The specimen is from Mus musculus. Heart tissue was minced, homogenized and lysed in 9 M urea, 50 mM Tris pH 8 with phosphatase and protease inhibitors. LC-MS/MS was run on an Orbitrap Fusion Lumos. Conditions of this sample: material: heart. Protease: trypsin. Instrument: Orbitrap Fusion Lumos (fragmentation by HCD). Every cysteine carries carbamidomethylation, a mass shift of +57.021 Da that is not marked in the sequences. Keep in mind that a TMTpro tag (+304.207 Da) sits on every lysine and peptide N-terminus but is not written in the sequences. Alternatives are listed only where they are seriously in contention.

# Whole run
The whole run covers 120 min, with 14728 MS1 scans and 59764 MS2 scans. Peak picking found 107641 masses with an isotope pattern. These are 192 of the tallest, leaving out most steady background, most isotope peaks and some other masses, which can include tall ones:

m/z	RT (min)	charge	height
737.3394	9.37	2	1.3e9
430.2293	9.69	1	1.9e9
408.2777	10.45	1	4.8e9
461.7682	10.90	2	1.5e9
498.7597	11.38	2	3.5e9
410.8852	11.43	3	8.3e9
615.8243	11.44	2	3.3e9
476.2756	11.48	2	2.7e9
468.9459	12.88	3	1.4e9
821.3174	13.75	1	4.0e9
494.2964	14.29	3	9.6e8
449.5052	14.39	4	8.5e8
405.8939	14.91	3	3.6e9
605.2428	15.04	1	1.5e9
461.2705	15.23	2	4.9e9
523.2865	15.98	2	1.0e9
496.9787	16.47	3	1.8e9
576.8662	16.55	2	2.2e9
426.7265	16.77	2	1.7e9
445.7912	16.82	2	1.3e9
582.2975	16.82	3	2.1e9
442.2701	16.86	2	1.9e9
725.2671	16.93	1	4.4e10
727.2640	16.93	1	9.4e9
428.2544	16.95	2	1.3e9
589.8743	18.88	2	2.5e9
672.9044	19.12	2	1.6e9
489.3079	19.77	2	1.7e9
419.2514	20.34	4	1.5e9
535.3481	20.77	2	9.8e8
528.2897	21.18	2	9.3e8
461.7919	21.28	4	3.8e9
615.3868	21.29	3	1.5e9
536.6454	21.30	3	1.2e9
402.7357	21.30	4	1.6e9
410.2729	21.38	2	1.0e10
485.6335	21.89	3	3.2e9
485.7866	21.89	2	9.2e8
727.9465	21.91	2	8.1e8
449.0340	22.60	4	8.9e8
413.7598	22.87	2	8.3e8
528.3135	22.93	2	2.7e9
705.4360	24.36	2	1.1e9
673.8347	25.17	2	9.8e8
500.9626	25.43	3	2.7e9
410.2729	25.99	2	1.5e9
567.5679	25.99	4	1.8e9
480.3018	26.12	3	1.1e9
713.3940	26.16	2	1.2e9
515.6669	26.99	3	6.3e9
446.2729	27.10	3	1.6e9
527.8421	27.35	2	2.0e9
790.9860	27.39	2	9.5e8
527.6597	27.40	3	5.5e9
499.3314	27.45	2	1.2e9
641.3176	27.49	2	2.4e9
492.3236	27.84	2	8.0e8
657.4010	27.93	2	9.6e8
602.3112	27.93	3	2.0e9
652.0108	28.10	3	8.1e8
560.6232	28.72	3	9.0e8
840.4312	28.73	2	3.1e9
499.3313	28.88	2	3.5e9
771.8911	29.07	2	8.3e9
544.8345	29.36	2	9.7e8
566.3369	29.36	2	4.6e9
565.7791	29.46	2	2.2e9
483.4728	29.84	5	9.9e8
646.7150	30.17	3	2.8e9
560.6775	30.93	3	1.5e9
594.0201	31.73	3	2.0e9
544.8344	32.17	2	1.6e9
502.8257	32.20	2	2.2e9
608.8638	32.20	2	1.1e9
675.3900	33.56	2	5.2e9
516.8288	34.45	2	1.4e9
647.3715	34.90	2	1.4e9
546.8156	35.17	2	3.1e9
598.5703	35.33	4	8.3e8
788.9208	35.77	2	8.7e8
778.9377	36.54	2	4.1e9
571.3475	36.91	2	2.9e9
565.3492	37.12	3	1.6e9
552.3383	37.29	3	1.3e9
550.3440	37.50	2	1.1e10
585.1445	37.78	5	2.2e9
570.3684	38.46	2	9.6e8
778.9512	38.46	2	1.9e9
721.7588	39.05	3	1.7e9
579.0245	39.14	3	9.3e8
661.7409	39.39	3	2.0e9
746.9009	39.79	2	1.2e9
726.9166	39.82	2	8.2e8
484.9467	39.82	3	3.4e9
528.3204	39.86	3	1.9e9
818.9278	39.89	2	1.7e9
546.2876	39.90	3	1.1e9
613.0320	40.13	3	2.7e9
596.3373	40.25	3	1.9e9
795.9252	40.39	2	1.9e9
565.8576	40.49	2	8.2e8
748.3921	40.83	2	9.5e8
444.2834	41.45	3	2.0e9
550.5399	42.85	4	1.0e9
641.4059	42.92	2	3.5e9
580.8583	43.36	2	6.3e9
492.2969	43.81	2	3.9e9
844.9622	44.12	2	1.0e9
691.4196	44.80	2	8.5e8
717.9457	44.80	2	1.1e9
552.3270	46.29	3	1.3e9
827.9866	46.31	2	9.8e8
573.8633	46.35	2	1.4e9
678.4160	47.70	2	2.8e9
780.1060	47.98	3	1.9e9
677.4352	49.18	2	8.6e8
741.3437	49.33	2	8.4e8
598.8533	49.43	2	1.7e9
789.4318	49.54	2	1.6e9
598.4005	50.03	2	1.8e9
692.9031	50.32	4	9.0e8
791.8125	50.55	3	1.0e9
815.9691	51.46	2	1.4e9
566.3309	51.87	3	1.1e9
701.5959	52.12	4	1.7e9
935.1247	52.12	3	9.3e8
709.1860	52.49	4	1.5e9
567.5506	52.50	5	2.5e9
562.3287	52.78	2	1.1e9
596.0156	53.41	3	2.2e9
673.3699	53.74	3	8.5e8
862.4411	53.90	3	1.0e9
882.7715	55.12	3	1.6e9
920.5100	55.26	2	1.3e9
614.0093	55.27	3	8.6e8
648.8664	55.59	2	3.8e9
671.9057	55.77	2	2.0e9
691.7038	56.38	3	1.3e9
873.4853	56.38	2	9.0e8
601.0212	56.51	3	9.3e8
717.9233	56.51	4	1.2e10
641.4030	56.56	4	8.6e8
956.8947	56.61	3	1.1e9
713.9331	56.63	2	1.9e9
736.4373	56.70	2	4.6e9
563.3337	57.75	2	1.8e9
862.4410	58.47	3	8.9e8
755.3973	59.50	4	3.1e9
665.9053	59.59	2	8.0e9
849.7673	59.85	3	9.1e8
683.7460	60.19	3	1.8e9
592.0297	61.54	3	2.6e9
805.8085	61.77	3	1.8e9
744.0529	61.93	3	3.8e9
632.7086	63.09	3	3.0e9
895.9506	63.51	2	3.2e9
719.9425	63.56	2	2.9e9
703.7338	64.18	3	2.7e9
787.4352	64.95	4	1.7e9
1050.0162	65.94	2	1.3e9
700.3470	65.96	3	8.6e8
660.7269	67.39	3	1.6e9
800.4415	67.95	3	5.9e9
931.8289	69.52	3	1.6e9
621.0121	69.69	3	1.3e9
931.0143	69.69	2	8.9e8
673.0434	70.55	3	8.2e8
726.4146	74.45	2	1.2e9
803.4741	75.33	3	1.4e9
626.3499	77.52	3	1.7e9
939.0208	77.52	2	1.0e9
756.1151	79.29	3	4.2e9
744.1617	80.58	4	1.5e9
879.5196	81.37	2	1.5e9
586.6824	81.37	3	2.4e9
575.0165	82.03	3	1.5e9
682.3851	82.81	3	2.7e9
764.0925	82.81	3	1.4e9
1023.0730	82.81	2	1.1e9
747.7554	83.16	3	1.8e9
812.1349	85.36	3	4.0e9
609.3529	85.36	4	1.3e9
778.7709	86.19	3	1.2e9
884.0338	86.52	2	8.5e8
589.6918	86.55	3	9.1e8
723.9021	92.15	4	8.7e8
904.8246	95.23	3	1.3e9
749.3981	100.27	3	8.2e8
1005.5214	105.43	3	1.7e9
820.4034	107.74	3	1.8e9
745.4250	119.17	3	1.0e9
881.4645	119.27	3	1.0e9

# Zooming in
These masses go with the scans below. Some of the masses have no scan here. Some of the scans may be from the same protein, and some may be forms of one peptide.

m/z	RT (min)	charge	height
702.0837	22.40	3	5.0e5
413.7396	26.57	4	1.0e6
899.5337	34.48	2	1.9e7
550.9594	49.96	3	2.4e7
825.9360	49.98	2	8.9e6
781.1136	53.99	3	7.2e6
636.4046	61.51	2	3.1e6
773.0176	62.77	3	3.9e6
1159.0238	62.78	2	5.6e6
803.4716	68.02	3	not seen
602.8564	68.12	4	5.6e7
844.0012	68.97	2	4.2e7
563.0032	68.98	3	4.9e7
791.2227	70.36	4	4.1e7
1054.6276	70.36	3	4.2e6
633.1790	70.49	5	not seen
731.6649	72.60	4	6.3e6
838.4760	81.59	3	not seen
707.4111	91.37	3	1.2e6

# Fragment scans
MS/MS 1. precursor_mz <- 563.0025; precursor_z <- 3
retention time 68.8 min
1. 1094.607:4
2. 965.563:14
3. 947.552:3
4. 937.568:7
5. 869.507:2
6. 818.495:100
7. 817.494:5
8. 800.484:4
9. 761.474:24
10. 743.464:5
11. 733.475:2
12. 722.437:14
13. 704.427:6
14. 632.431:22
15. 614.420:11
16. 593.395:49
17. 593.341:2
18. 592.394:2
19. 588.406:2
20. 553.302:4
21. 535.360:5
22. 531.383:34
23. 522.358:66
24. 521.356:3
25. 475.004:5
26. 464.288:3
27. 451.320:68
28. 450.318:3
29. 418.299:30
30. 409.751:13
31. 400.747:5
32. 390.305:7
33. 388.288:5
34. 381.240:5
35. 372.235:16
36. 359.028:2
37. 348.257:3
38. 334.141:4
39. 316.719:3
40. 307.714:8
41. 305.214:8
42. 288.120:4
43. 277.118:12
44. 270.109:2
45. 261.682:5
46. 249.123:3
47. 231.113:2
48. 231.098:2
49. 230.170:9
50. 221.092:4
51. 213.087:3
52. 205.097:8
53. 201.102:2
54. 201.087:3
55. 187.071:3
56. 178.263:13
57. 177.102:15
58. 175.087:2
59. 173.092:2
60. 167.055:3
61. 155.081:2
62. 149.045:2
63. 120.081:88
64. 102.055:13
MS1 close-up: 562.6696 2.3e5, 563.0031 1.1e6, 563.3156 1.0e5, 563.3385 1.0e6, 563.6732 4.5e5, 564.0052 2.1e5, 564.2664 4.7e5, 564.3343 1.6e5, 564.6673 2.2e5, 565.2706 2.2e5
Rank 1: IITEGFEAAK
Reliability: almost certain, 99%
Identified fragments:
818.495: b5
120.081: imm. F
451.320: y1
522.358: y2
593.395: y3
531.383: b2
418.299: b1
761.474: b4
632.431: b3
177.102: internal GF-CO
722.437: y4
965.563: b6
102.055: imm. E
277.118: internal FE
614.420: b3-H2O
305.214: whole tag
205.097: internal GF
937.568: a6
390.305: a1
704.427: y4-H2O
743.464: b4-H2O
261.682: y2++
288.120: internal TEG
800.484: b5-H2O
1094.607: b7
334.141: internal EGF
249.123: internal FE-CO
213.087: internal TE-H2O
187.071: internal EG
947.552: b6-H2O
201.087: internal EA
231.098: internal TE
173.092: internal EA-CO
733.475: a4
869.507: y5
270.109: internal TEG-H2O

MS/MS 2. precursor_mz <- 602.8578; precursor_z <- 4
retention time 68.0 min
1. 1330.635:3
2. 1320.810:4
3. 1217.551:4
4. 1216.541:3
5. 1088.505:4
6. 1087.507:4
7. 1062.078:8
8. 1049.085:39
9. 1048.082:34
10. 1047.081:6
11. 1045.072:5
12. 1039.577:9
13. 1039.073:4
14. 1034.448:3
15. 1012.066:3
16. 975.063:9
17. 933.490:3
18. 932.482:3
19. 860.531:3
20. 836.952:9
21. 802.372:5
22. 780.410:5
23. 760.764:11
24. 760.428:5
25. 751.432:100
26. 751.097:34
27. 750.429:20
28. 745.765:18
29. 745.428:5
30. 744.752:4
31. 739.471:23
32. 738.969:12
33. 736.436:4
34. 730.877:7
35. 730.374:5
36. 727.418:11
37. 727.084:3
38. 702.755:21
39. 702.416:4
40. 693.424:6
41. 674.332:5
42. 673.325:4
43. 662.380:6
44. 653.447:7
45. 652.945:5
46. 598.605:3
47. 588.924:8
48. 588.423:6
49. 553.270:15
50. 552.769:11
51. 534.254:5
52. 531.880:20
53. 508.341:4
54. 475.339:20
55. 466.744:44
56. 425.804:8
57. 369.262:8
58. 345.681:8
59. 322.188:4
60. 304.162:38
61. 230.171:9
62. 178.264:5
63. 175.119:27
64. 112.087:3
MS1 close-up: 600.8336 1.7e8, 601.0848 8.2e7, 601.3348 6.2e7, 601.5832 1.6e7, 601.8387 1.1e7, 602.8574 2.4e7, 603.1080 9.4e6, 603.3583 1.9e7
Rank 1: KLVIIEGDLERTEER
Reliability: almost certain, 99%
Identified fragments:
466.744: y7++
304.162: y2
175.119: y1
475.339: b3++
531.880: b4++
553.270: y9++ isotope
738.969: b8++
552.769: y9++
425.804: b2++
588.924: b5++ isotope
345.681: y5++
369.262: b1++
653.447: b6++ isotope
730.877: y12++ isotope
588.423: b5++
745.428: b14+++
652.945: b6++
534.254: y4
730.374: y12++
802.372: y6-NH3
702.416: b13+++
1217.551: y10-NH3 isotope
1088.505: y9-NH3 isotope
1087.507: y9-NH3
673.325: y5-NH3
933.490: y7 isotope
932.482: y7
598.605: prec-NH3++++
112.087: imm. R-NH3
1216.541: y10-NH3

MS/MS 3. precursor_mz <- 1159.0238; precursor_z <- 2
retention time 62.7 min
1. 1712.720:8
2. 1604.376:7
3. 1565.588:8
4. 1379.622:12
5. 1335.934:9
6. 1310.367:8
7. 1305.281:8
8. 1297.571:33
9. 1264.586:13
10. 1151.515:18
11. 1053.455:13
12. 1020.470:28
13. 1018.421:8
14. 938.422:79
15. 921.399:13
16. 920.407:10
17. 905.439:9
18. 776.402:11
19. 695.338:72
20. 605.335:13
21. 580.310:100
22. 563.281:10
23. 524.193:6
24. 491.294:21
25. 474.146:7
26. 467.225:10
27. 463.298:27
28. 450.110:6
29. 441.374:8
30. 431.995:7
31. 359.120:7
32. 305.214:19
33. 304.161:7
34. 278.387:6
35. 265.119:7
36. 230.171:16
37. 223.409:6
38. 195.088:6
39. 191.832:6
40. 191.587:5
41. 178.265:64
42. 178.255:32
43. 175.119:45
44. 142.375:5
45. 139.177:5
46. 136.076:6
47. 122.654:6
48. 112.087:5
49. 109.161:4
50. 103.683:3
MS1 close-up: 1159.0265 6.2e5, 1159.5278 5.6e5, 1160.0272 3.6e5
Rank 1: WNGNEDMIDQDDLYER
Reliability: almost certain, 99%
Identified fragments:
580.310: y4
938.422: y7
695.338: y5
175.119: y1
1297.571: y10
1020.470: b6
463.298: a1
491.294: b1
305.214: whole tag
1151.515: b7
1264.586: b8
605.335: b2
921.399: y7-NH3
1053.455: y8
1379.622: b9
776.402: b4
920.407: y7-H2O
467.225: y3
563.281: y4-NH3
905.439: b5
1712.720: y14
304.161: y2
359.120: internal NED
474.146: internal DQDD
136.076: imm. Y
112.087: imm. R-NH3

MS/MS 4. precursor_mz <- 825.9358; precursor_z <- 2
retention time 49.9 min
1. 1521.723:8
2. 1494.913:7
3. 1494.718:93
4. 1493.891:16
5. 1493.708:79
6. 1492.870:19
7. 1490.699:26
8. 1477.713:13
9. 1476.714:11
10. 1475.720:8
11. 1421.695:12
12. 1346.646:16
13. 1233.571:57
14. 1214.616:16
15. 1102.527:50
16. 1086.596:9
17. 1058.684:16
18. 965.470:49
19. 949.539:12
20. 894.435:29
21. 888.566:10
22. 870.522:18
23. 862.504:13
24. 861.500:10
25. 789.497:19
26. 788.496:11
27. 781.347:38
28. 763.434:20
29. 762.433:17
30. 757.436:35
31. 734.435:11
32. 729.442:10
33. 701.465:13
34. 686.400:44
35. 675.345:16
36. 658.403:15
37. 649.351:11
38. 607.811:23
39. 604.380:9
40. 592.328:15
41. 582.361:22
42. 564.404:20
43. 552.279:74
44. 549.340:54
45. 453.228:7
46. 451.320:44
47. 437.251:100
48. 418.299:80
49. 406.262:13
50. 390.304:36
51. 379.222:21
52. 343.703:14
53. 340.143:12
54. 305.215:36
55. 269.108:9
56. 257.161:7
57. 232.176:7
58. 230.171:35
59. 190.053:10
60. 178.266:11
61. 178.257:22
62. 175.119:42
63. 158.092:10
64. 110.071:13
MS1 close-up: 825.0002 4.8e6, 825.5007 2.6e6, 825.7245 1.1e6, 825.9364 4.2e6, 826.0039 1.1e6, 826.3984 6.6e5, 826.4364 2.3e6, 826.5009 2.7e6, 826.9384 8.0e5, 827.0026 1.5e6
Rank 1: LMHAIGGDDYVR
Reliability: almost certain, 99%
Identified fragments:
437.251: y3
418.299: b1
552.279: y4
1233.571: y11
549.340: b2
1102.527: y10
965.470: y9
686.400: b3
175.119: y1
781.347: y7
305.215: whole tag
390.304: a1
757.436: b4
894.435: y8
607.811: b9++
870.522: b5
1214.616: b9
658.403: a3
110.071: imm. H
340.143: internal MHA
729.442: a4
158.092: y1-NH3
269.108: internal MH
257.161: y2-NH3
453.228: internal MHAI
Likely interfering peptide: TADGIVSHLK (2+), giving y1 451.320, y2 564.404, b3 592.328, b4 649.351, y3 701.465, b5 762.433, y4 788.496, b6 861.500

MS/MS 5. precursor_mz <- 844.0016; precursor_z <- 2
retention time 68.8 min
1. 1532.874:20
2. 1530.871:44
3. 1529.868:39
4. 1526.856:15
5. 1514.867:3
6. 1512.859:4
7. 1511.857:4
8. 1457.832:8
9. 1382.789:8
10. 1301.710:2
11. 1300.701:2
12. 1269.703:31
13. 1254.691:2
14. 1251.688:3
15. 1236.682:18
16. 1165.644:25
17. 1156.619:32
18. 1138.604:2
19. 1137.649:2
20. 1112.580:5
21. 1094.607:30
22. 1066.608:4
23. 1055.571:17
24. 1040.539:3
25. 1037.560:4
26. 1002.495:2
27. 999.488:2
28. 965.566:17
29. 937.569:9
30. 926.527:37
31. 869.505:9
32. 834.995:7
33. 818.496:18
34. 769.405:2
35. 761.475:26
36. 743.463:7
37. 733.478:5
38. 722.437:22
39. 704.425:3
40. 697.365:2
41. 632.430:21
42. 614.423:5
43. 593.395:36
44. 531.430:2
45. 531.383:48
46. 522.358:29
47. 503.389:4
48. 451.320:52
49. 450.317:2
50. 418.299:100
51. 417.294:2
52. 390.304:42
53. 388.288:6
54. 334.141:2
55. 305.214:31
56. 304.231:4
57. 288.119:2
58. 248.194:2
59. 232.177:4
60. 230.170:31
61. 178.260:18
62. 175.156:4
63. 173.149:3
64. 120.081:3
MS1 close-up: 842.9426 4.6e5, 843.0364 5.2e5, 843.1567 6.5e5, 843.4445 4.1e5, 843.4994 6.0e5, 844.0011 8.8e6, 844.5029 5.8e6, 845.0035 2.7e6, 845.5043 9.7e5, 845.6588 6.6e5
Same neutral mass as scan 1, at another charge and at about the same time. Shared peaks include scan 1's b5, b6, b7, y1, y2, y3, y4 and y5.
Rank 1: IITEGFEAAK
Reliability: almost certain, 99%
Identified fragments:
418.299: b1
451.320: y1
531.383: b2
390.304: a1
926.527: y6
593.395: y3
1156.619: y8
1269.703: y9
305.214: whole tag
1094.607: b7
522.358: y2
761.475: b4
1165.644: b8
722.437: y4
632.430: b3
1236.682: b9
818.496: b5
1055.571: y7
965.566: b6
869.505: y5
937.569: a6
834.995: prec-H2O++
743.463: b4-H2O
733.478: a4
614.423: b3-H2O
1066.608: a7
503.389: a2
1037.560: y7-H2O
1251.688: y9-H2O
704.425: y4-H2O
120.081: imm. F
1138.604: y8-H2O
288.119: internal TEG
1137.649: a8
334.141: internal EGF

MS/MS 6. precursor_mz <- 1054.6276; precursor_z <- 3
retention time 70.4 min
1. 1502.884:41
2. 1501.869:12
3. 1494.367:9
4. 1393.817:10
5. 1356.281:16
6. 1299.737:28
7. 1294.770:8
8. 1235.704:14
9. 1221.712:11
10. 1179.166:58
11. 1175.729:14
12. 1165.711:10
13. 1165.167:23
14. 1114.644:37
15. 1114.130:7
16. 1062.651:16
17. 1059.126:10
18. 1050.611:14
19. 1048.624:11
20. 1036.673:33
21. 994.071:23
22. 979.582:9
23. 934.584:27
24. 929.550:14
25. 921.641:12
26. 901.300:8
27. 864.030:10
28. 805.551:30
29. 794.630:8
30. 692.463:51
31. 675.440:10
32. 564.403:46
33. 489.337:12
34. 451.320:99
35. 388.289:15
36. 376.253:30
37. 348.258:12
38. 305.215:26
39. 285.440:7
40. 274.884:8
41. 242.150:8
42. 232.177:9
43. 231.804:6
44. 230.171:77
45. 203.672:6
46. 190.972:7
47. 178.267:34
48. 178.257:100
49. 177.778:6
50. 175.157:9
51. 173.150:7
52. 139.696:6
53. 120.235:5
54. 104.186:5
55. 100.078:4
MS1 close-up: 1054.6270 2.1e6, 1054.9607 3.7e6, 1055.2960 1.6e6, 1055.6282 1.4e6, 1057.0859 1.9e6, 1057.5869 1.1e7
Rank 1: ALKDEEKMELQEIQLK
Reliability: almost certain, 99%
Identified fragments:
451.320: y1
1179.166: b12++
692.463: y3
564.403: y2
1114.644: b11++
1036.673: b4
805.551: y4
376.253: b1
1299.737: b14++
934.584: y5
305.215: whole tag
994.071: b9++
1356.281: b15++
1062.651: y6
1175.729: y7
1050.611: b10++
1235.704: b13++
929.550: b8++
348.258: a1
921.641: b3
489.337: b2
1048.624: prec-H2O+++
675.440: y3-NH3
864.030: b7++
1393.817: y15++
1165.711: b5
242.150: internal LQ

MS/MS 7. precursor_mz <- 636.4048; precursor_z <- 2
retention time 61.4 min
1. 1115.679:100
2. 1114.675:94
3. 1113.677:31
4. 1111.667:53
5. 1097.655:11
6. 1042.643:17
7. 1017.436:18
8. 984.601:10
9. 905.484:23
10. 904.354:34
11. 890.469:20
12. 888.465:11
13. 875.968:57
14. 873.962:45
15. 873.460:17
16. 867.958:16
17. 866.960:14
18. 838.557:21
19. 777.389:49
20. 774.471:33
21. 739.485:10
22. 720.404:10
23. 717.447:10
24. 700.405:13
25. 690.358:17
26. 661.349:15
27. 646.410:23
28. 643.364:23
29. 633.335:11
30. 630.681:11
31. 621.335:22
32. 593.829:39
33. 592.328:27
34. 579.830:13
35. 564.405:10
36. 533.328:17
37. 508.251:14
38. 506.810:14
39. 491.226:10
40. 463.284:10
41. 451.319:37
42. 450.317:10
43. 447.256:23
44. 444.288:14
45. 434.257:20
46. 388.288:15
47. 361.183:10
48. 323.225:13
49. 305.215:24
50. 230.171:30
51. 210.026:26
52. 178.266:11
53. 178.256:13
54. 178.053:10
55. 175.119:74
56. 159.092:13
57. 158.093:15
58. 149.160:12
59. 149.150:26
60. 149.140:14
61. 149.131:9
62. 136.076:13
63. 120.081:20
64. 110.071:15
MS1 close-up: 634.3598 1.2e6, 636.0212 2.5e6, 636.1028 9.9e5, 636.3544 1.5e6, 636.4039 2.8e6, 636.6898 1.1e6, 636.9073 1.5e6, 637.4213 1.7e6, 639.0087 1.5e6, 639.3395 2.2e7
Rank 1: EVIAGPLLR
Reliability: almost certain, 99%
Identified fragments:
175.119: y1
774.471: b5
305.215: whole tag
646.410: b3
838.557: y8
434.257: b1
533.328: b2
158.093: y1-NH3
739.485: y7
984.601: b7
717.447: b4
Likely interfering peptide: RPSENLGQVLFGER (3+), giving y3 361.183, y4 508.251, y5 621.335, y6 720.404, y8 905.484

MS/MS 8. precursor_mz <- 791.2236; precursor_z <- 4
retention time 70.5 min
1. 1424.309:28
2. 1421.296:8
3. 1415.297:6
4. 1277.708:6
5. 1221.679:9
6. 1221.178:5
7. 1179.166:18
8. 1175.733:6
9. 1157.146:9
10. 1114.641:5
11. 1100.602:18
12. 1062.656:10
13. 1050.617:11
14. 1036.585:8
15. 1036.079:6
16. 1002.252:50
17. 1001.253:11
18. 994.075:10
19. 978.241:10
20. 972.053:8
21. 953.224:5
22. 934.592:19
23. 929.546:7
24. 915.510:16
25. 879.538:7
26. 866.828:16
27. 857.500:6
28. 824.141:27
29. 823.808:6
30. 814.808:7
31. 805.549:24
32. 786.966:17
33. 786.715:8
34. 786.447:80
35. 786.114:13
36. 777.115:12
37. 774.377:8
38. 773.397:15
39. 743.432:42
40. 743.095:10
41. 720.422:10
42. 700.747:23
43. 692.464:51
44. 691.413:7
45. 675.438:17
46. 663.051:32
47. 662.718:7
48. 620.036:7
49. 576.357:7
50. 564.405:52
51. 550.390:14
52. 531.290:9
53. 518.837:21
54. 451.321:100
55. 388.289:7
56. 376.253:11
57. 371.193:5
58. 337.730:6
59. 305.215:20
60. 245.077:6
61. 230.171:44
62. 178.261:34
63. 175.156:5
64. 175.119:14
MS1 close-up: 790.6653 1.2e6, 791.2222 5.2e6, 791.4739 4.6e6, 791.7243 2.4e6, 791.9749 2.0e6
Same neutral mass as scan 6, in a different charge state and at about the same time. Shared peaks include scan 6's b12++, y1, y2, y3, y4, y5, y6 and y7.
Rank 1: ALKDEEKMELQEIQLK
Reliability: almost certain, 99%
Identified fragments:
451.321: y1
786.447: b12+++
564.405: y2
692.464: y3
743.432: b11+++
663.051: b9+++
824.141: b13+++
805.549: y4
700.747: b10+++
518.837: b4++
305.215: whole tag
934.592: y5
1179.166: b12++
675.438: y3-NH3
786.966: prec-NH3++++
866.828: b14+++
376.253: b1
1050.617: b10++
1062.656: y6
994.075: b9++
786.715: prec-H2O++++
620.036: b8+++
576.357: b7+++
929.546: b8++
1175.733: y7
245.077: internal DE
371.193: internal ELQ
1114.641: b11++

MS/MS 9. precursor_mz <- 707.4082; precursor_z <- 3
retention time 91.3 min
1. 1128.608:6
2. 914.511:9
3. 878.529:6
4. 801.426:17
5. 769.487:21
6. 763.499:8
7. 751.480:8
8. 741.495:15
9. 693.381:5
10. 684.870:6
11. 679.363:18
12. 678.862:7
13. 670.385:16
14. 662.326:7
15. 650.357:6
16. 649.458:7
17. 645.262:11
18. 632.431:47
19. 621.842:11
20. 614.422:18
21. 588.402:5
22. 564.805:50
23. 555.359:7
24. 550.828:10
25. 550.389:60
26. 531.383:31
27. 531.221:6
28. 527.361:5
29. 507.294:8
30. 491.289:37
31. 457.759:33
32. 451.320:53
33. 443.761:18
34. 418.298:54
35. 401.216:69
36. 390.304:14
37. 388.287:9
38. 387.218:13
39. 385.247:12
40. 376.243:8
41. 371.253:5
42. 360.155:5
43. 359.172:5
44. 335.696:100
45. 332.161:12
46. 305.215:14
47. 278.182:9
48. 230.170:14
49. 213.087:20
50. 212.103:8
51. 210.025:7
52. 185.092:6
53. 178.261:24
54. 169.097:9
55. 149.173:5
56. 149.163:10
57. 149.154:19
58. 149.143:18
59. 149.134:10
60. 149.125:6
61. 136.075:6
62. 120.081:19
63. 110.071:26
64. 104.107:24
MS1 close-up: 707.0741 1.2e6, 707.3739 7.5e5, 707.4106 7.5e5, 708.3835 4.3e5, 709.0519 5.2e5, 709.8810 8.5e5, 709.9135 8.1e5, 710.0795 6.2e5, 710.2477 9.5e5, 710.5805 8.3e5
Rank 1: no reliable match

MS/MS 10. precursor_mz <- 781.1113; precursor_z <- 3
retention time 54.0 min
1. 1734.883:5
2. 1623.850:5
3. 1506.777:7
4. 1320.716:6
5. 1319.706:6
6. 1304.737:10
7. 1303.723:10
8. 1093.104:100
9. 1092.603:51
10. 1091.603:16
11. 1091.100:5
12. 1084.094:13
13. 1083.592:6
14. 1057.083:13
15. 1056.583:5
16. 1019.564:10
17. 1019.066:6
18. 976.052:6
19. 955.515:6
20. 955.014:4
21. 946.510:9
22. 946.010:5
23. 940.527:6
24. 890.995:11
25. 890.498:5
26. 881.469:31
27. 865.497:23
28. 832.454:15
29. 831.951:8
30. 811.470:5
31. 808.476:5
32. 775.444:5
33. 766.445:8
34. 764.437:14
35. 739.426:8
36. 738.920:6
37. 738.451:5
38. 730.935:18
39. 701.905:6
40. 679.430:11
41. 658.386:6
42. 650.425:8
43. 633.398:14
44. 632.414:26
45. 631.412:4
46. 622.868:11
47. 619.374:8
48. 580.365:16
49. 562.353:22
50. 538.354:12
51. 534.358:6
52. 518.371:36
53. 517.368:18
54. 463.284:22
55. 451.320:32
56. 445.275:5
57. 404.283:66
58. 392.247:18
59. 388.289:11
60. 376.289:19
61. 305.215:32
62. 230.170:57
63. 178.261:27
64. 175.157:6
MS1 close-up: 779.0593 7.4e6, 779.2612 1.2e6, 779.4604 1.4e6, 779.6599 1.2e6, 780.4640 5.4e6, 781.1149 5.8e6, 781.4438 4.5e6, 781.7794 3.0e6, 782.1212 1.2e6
Rank 1: SAVGFDYKGEVEK
Reliability: almost certain, 99%
Identified fragments:
305.215: whole tag
451.320: y1
881.469: b6
865.497: y5
562.353: b3
463.284: b2
392.247: b1
730.935: y7++
580.365: y2
832.454: b10++ isotope
679.430: y3
946.510: b12++ isotope
831.951: b10++
619.374: b4
766.445: b5
739.426: b8++ isotope
534.358: a3
738.920: b8++
775.444: prec-NH3+++
445.275: b2-H2O
946.010: b12++
890.498: y10++
738.451: a5
808.476: y4

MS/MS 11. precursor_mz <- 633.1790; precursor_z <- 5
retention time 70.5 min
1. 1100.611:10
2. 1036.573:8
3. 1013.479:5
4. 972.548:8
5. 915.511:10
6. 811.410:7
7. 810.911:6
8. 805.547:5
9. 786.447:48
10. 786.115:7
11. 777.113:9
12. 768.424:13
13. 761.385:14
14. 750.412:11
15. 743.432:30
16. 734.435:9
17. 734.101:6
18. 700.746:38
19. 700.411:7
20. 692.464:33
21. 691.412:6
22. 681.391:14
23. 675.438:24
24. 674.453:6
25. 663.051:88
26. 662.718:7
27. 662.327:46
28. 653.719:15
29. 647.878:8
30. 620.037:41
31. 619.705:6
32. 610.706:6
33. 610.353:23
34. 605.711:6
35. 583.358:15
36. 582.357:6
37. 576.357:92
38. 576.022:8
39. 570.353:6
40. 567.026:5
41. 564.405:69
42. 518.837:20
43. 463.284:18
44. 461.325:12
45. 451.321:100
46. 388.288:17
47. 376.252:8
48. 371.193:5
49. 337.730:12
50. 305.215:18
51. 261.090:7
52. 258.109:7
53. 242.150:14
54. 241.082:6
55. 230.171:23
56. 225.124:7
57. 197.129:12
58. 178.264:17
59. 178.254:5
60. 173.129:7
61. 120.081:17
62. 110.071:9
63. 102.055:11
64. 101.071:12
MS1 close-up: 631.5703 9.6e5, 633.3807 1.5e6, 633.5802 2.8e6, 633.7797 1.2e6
The same neutral mass as scan 6, at another charge and at about the same time. The peaks in common include scan 6's b1, y1, y2, y3 and y4.
Rank 1: ALKDEEKMELQEIQLK
Reliability: almost certain, 99%
Identified fragments:
451.321: y1
576.357: b7+++
663.051: b9+++
564.405: y2
786.447: b12+++
620.037: b8+++
700.746: b10+++
692.464: y3
743.432: b11+++
675.438: y3-NH3
518.837: b4++
305.215: whole tag
583.358: b5++
242.150: internal LQ
461.325: b3++
101.071: imm. Q
102.055: imm. E
376.252: b1
647.878: b6++
258.109: internal QE
261.090: internal ME
674.453: y3-H2O
805.547: y4
371.193: internal ELQ

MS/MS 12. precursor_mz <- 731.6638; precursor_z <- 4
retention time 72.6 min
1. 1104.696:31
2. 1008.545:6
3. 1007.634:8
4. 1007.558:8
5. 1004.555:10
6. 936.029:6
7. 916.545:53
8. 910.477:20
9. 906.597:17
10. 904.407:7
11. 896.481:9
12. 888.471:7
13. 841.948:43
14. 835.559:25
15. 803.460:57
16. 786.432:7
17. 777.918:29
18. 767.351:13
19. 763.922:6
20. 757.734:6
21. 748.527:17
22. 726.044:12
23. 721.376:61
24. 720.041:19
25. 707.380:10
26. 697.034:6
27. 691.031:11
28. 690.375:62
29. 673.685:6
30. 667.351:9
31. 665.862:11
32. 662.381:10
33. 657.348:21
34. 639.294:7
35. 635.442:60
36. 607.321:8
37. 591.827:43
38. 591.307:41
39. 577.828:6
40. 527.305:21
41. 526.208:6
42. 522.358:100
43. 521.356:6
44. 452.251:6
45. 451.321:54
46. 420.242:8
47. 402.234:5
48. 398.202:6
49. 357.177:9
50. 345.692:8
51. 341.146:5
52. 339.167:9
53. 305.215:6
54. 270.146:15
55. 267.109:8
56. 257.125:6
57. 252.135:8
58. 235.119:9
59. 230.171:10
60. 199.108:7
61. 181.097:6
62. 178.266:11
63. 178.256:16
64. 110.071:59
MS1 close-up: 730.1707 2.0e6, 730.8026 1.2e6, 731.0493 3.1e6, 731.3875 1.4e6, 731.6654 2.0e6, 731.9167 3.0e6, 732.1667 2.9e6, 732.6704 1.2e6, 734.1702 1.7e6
Rank 1: DGNVLLHEMQIQHPTASLIAK
Reliability: more likely than not, 80%
Close rivals: DGNVLLHEMQIQHPTASIIAK - less likely, 15%
Identified fragments for the first candidate:
522.358: y2
690.375: b4
721.376: b10++
635.442: y3
110.071: imm. H
803.460: b5
451.321: y1
916.545: b6
841.948: b12++
591.827: b8++
591.307: b3
1104.696: y8
777.918: b11++
835.559: y5
527.305: b7++
657.348: b9++
910.477: b13++
748.527: y4
906.597: y6
270.146: internal PTA
726.044: b17+++
662.381: a4
1004.555: y15++
235.119: internal HP
357.177: internal PTAS
420.242: b1
252.135: internal PTA-H2O
267.109: internal HE
607.321: b13+++
786.432: b5-NH3
199.108: internal PT
305.215: whole tag
936.029: y14++
526.208: internal HEMQ
181.097: internal PT-H2O
697.034: b16+++

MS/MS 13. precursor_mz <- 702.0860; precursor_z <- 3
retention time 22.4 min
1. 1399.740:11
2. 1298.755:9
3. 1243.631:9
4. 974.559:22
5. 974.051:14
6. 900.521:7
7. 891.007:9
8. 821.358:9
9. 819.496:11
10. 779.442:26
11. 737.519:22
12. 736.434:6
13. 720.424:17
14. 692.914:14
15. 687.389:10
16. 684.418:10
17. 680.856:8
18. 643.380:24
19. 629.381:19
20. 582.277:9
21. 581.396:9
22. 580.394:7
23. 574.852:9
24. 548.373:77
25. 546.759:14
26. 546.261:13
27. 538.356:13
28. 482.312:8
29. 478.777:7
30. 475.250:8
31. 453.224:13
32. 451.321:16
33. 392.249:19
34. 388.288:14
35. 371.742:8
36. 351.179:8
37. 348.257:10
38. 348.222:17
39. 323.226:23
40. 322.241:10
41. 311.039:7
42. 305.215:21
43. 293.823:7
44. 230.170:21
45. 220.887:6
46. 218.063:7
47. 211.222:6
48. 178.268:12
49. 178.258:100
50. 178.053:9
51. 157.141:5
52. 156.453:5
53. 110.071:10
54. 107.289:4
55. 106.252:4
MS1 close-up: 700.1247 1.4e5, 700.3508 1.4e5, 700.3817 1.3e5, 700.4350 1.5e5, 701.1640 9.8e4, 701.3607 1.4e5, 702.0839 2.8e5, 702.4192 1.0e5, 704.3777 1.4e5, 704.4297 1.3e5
Rank 1: KPEGAGHVGDPK
Reliability: almost certain, 99%
Identified fragments:
548.373: y2
643.380: b7++
737.519: b1
305.215: whole tag
720.424: y4
451.321: y1
692.914: b8++
819.496: y5
110.071: imm. H
574.852: b6++
351.179: internal GHVG
482.312: b3++
478.777: y6++

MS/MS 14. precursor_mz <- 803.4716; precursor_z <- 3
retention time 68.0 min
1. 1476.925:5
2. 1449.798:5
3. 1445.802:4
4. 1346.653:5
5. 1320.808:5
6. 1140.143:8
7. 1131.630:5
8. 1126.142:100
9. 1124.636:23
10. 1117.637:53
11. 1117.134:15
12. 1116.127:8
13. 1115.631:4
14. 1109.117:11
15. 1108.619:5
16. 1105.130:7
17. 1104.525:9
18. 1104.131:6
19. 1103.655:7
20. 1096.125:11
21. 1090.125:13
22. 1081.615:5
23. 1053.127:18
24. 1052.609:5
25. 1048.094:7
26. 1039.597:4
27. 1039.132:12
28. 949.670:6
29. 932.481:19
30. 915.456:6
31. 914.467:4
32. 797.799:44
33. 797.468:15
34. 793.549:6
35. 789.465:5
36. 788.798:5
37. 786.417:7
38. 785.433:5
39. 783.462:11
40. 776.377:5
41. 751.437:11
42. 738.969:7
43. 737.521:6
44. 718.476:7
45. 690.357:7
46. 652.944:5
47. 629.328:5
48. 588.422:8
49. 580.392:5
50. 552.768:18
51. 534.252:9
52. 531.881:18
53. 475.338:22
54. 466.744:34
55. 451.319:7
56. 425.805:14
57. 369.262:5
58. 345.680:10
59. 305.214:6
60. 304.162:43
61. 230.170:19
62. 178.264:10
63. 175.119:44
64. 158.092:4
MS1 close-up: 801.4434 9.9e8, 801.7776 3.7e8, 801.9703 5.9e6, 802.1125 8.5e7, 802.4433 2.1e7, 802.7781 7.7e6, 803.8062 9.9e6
Same neutral mass as scan 2, at another charge and at about the same time. Shared peaks include that scan's b8++, y1, y2, y4, y5++, y7, y7++ and y9++.
Rank 1: KLVIIEGDLERTEER
Reliability: almost certain, 99%
Identified fragments:
175.119: y1
797.799: prec-NH3+++
304.162: y2
466.744: y7++
475.338: b3++
932.481: y7
552.768: y9++
1053.127: b13++
531.881: b4++
797.468: prec-H2O+++
425.805: b2++
345.680: y5++
1104.525: y9
534.252: y4
588.422: b5++
690.357: y5
738.969: b8++
737.521: b1
305.214: whole tag
915.456: y7-NH3
949.670: b3
369.262: b1++
1346.653: y11
652.944: b6++
1476.925: b8
914.467: y7-H2O
158.092: y1-NH3

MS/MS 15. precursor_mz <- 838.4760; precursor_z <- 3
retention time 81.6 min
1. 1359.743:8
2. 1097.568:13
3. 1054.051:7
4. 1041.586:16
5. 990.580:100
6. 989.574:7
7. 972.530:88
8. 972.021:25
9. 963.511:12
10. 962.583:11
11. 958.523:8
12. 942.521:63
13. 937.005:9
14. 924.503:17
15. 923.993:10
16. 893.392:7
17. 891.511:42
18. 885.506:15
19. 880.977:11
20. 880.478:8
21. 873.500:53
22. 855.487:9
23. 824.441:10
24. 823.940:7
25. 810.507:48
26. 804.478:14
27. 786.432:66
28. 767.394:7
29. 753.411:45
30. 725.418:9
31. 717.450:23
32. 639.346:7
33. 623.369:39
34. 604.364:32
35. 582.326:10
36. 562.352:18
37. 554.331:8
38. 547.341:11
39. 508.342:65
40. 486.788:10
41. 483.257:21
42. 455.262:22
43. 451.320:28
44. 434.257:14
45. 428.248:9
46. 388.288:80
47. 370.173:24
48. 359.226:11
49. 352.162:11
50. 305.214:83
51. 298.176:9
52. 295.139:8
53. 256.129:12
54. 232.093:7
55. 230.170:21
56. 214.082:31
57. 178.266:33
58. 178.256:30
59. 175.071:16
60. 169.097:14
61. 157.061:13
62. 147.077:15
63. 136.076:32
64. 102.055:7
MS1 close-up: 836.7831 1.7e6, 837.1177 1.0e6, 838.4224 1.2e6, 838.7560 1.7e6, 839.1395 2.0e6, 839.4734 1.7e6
Rank 1: ELGLSSVPASGGLVGVYN(deam)GK
Reliability: almost certain, 99%
Identified fragments:
990.580: b7
305.214: whole tag
786.432: y4
508.342: y2
942.521: y6
873.500: b6-H2O
753.411: y13-H2O++
891.511: b6
623.369: y3
136.076: imm. Y
604.364: b3
451.320: y1
370.173: internal PASGG
717.450: b4
483.257: internal PASGGL
1041.586: y7
175.071: internal SS
885.506: y5
147.077: internal SS-CO
169.097: internal PA
804.478: b5
434.257: b1
157.061: internal SS-H2O
256.129: internal PAS
962.583: a7
547.341: b2
1359.743: b12
102.055: imm. E

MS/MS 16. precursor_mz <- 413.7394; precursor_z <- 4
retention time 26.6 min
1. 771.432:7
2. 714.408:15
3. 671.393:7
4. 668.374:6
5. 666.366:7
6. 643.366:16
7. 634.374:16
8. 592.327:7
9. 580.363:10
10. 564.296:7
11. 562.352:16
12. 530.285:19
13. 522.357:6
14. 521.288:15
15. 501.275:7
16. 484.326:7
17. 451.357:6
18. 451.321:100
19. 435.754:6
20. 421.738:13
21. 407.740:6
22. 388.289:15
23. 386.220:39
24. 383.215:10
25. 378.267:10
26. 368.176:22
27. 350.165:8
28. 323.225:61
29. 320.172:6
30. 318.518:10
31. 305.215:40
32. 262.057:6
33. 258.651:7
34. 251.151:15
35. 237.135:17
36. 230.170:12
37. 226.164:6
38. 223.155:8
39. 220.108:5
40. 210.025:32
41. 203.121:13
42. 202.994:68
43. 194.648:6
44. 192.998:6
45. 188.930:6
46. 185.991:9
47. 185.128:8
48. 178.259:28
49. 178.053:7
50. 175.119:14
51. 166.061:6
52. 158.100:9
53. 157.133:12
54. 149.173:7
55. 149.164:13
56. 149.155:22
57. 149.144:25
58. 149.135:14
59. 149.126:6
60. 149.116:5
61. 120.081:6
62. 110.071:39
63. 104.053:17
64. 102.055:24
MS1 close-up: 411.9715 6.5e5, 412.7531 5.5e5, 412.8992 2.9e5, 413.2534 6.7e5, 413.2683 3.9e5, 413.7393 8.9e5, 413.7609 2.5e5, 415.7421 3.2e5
Rank 1: no peptide assigned

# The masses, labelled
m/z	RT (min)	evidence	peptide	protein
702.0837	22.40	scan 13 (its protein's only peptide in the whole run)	KPEGAGHVGDPK	RIKEN cDNA 2200002D01 gene (Q9D809) (rests on one peptide)
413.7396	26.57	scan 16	no label	-
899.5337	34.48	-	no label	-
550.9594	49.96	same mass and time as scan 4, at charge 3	LMHAIGGDDYVR	Pcyox1
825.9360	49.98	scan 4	LMHAIGGDDYVR	Pcyox1
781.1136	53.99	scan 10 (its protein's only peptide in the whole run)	SAVGFDYKGEVEK	Hcls1 (rests on one peptide)
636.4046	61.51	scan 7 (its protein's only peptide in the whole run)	EVIAGPLLR	Nxn (rests on one peptide)
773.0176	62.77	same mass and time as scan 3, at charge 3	WNGNEDMIDQDDLYER	Pcyox1
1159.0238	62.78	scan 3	WNGNEDMIDQDDLYER	Pcyox1
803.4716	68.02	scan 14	KLVIIEGDLERTEER	Tpm3
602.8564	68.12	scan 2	KLVIIEGDLERTEER	Tpm3
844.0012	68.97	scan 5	IITEGFEAAK	Cct6a
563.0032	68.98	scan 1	IITEGFEAAK	Cct6a
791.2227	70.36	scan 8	ALKDEEKMELQEIQLK	Tpm3
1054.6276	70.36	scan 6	ALKDEEKMELQEIQLK	Tpm3
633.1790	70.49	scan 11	ALKDEEKMELQEIQLK	Tpm3
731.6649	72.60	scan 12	DGNVLLHEMQIQHPTASLIAK (I or L uncertain)	Cct6a (or a close relative)
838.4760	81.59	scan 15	ELGLSSVPASGGLVGVYN(deam)GK	Pcyox1
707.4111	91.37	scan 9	no label	-

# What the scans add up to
- Scans 1, 5 and 12: 2 peptides of T-complex protein 1 subunit zeta (Cct6a, P80317). These scans cover residues 59-79 and 118-127 of its 531 residues. 1 of the peptides could also come from a close relative.
- Scans 2, 6, 8, 11 and 14: 2 peptides of Tropomyosin alpha-3 chain (Tpm3, P21107). These scans cover residues 135-150 and 169-183 of its 285 residues.
- Scans 3, 4 and 15: 3 peptides of Prenylcysteine oxidase 1 (Pcyox1, Q9CQF9). These scans cover residues 105-124, 182-193 and 485-500 of its 505 residues.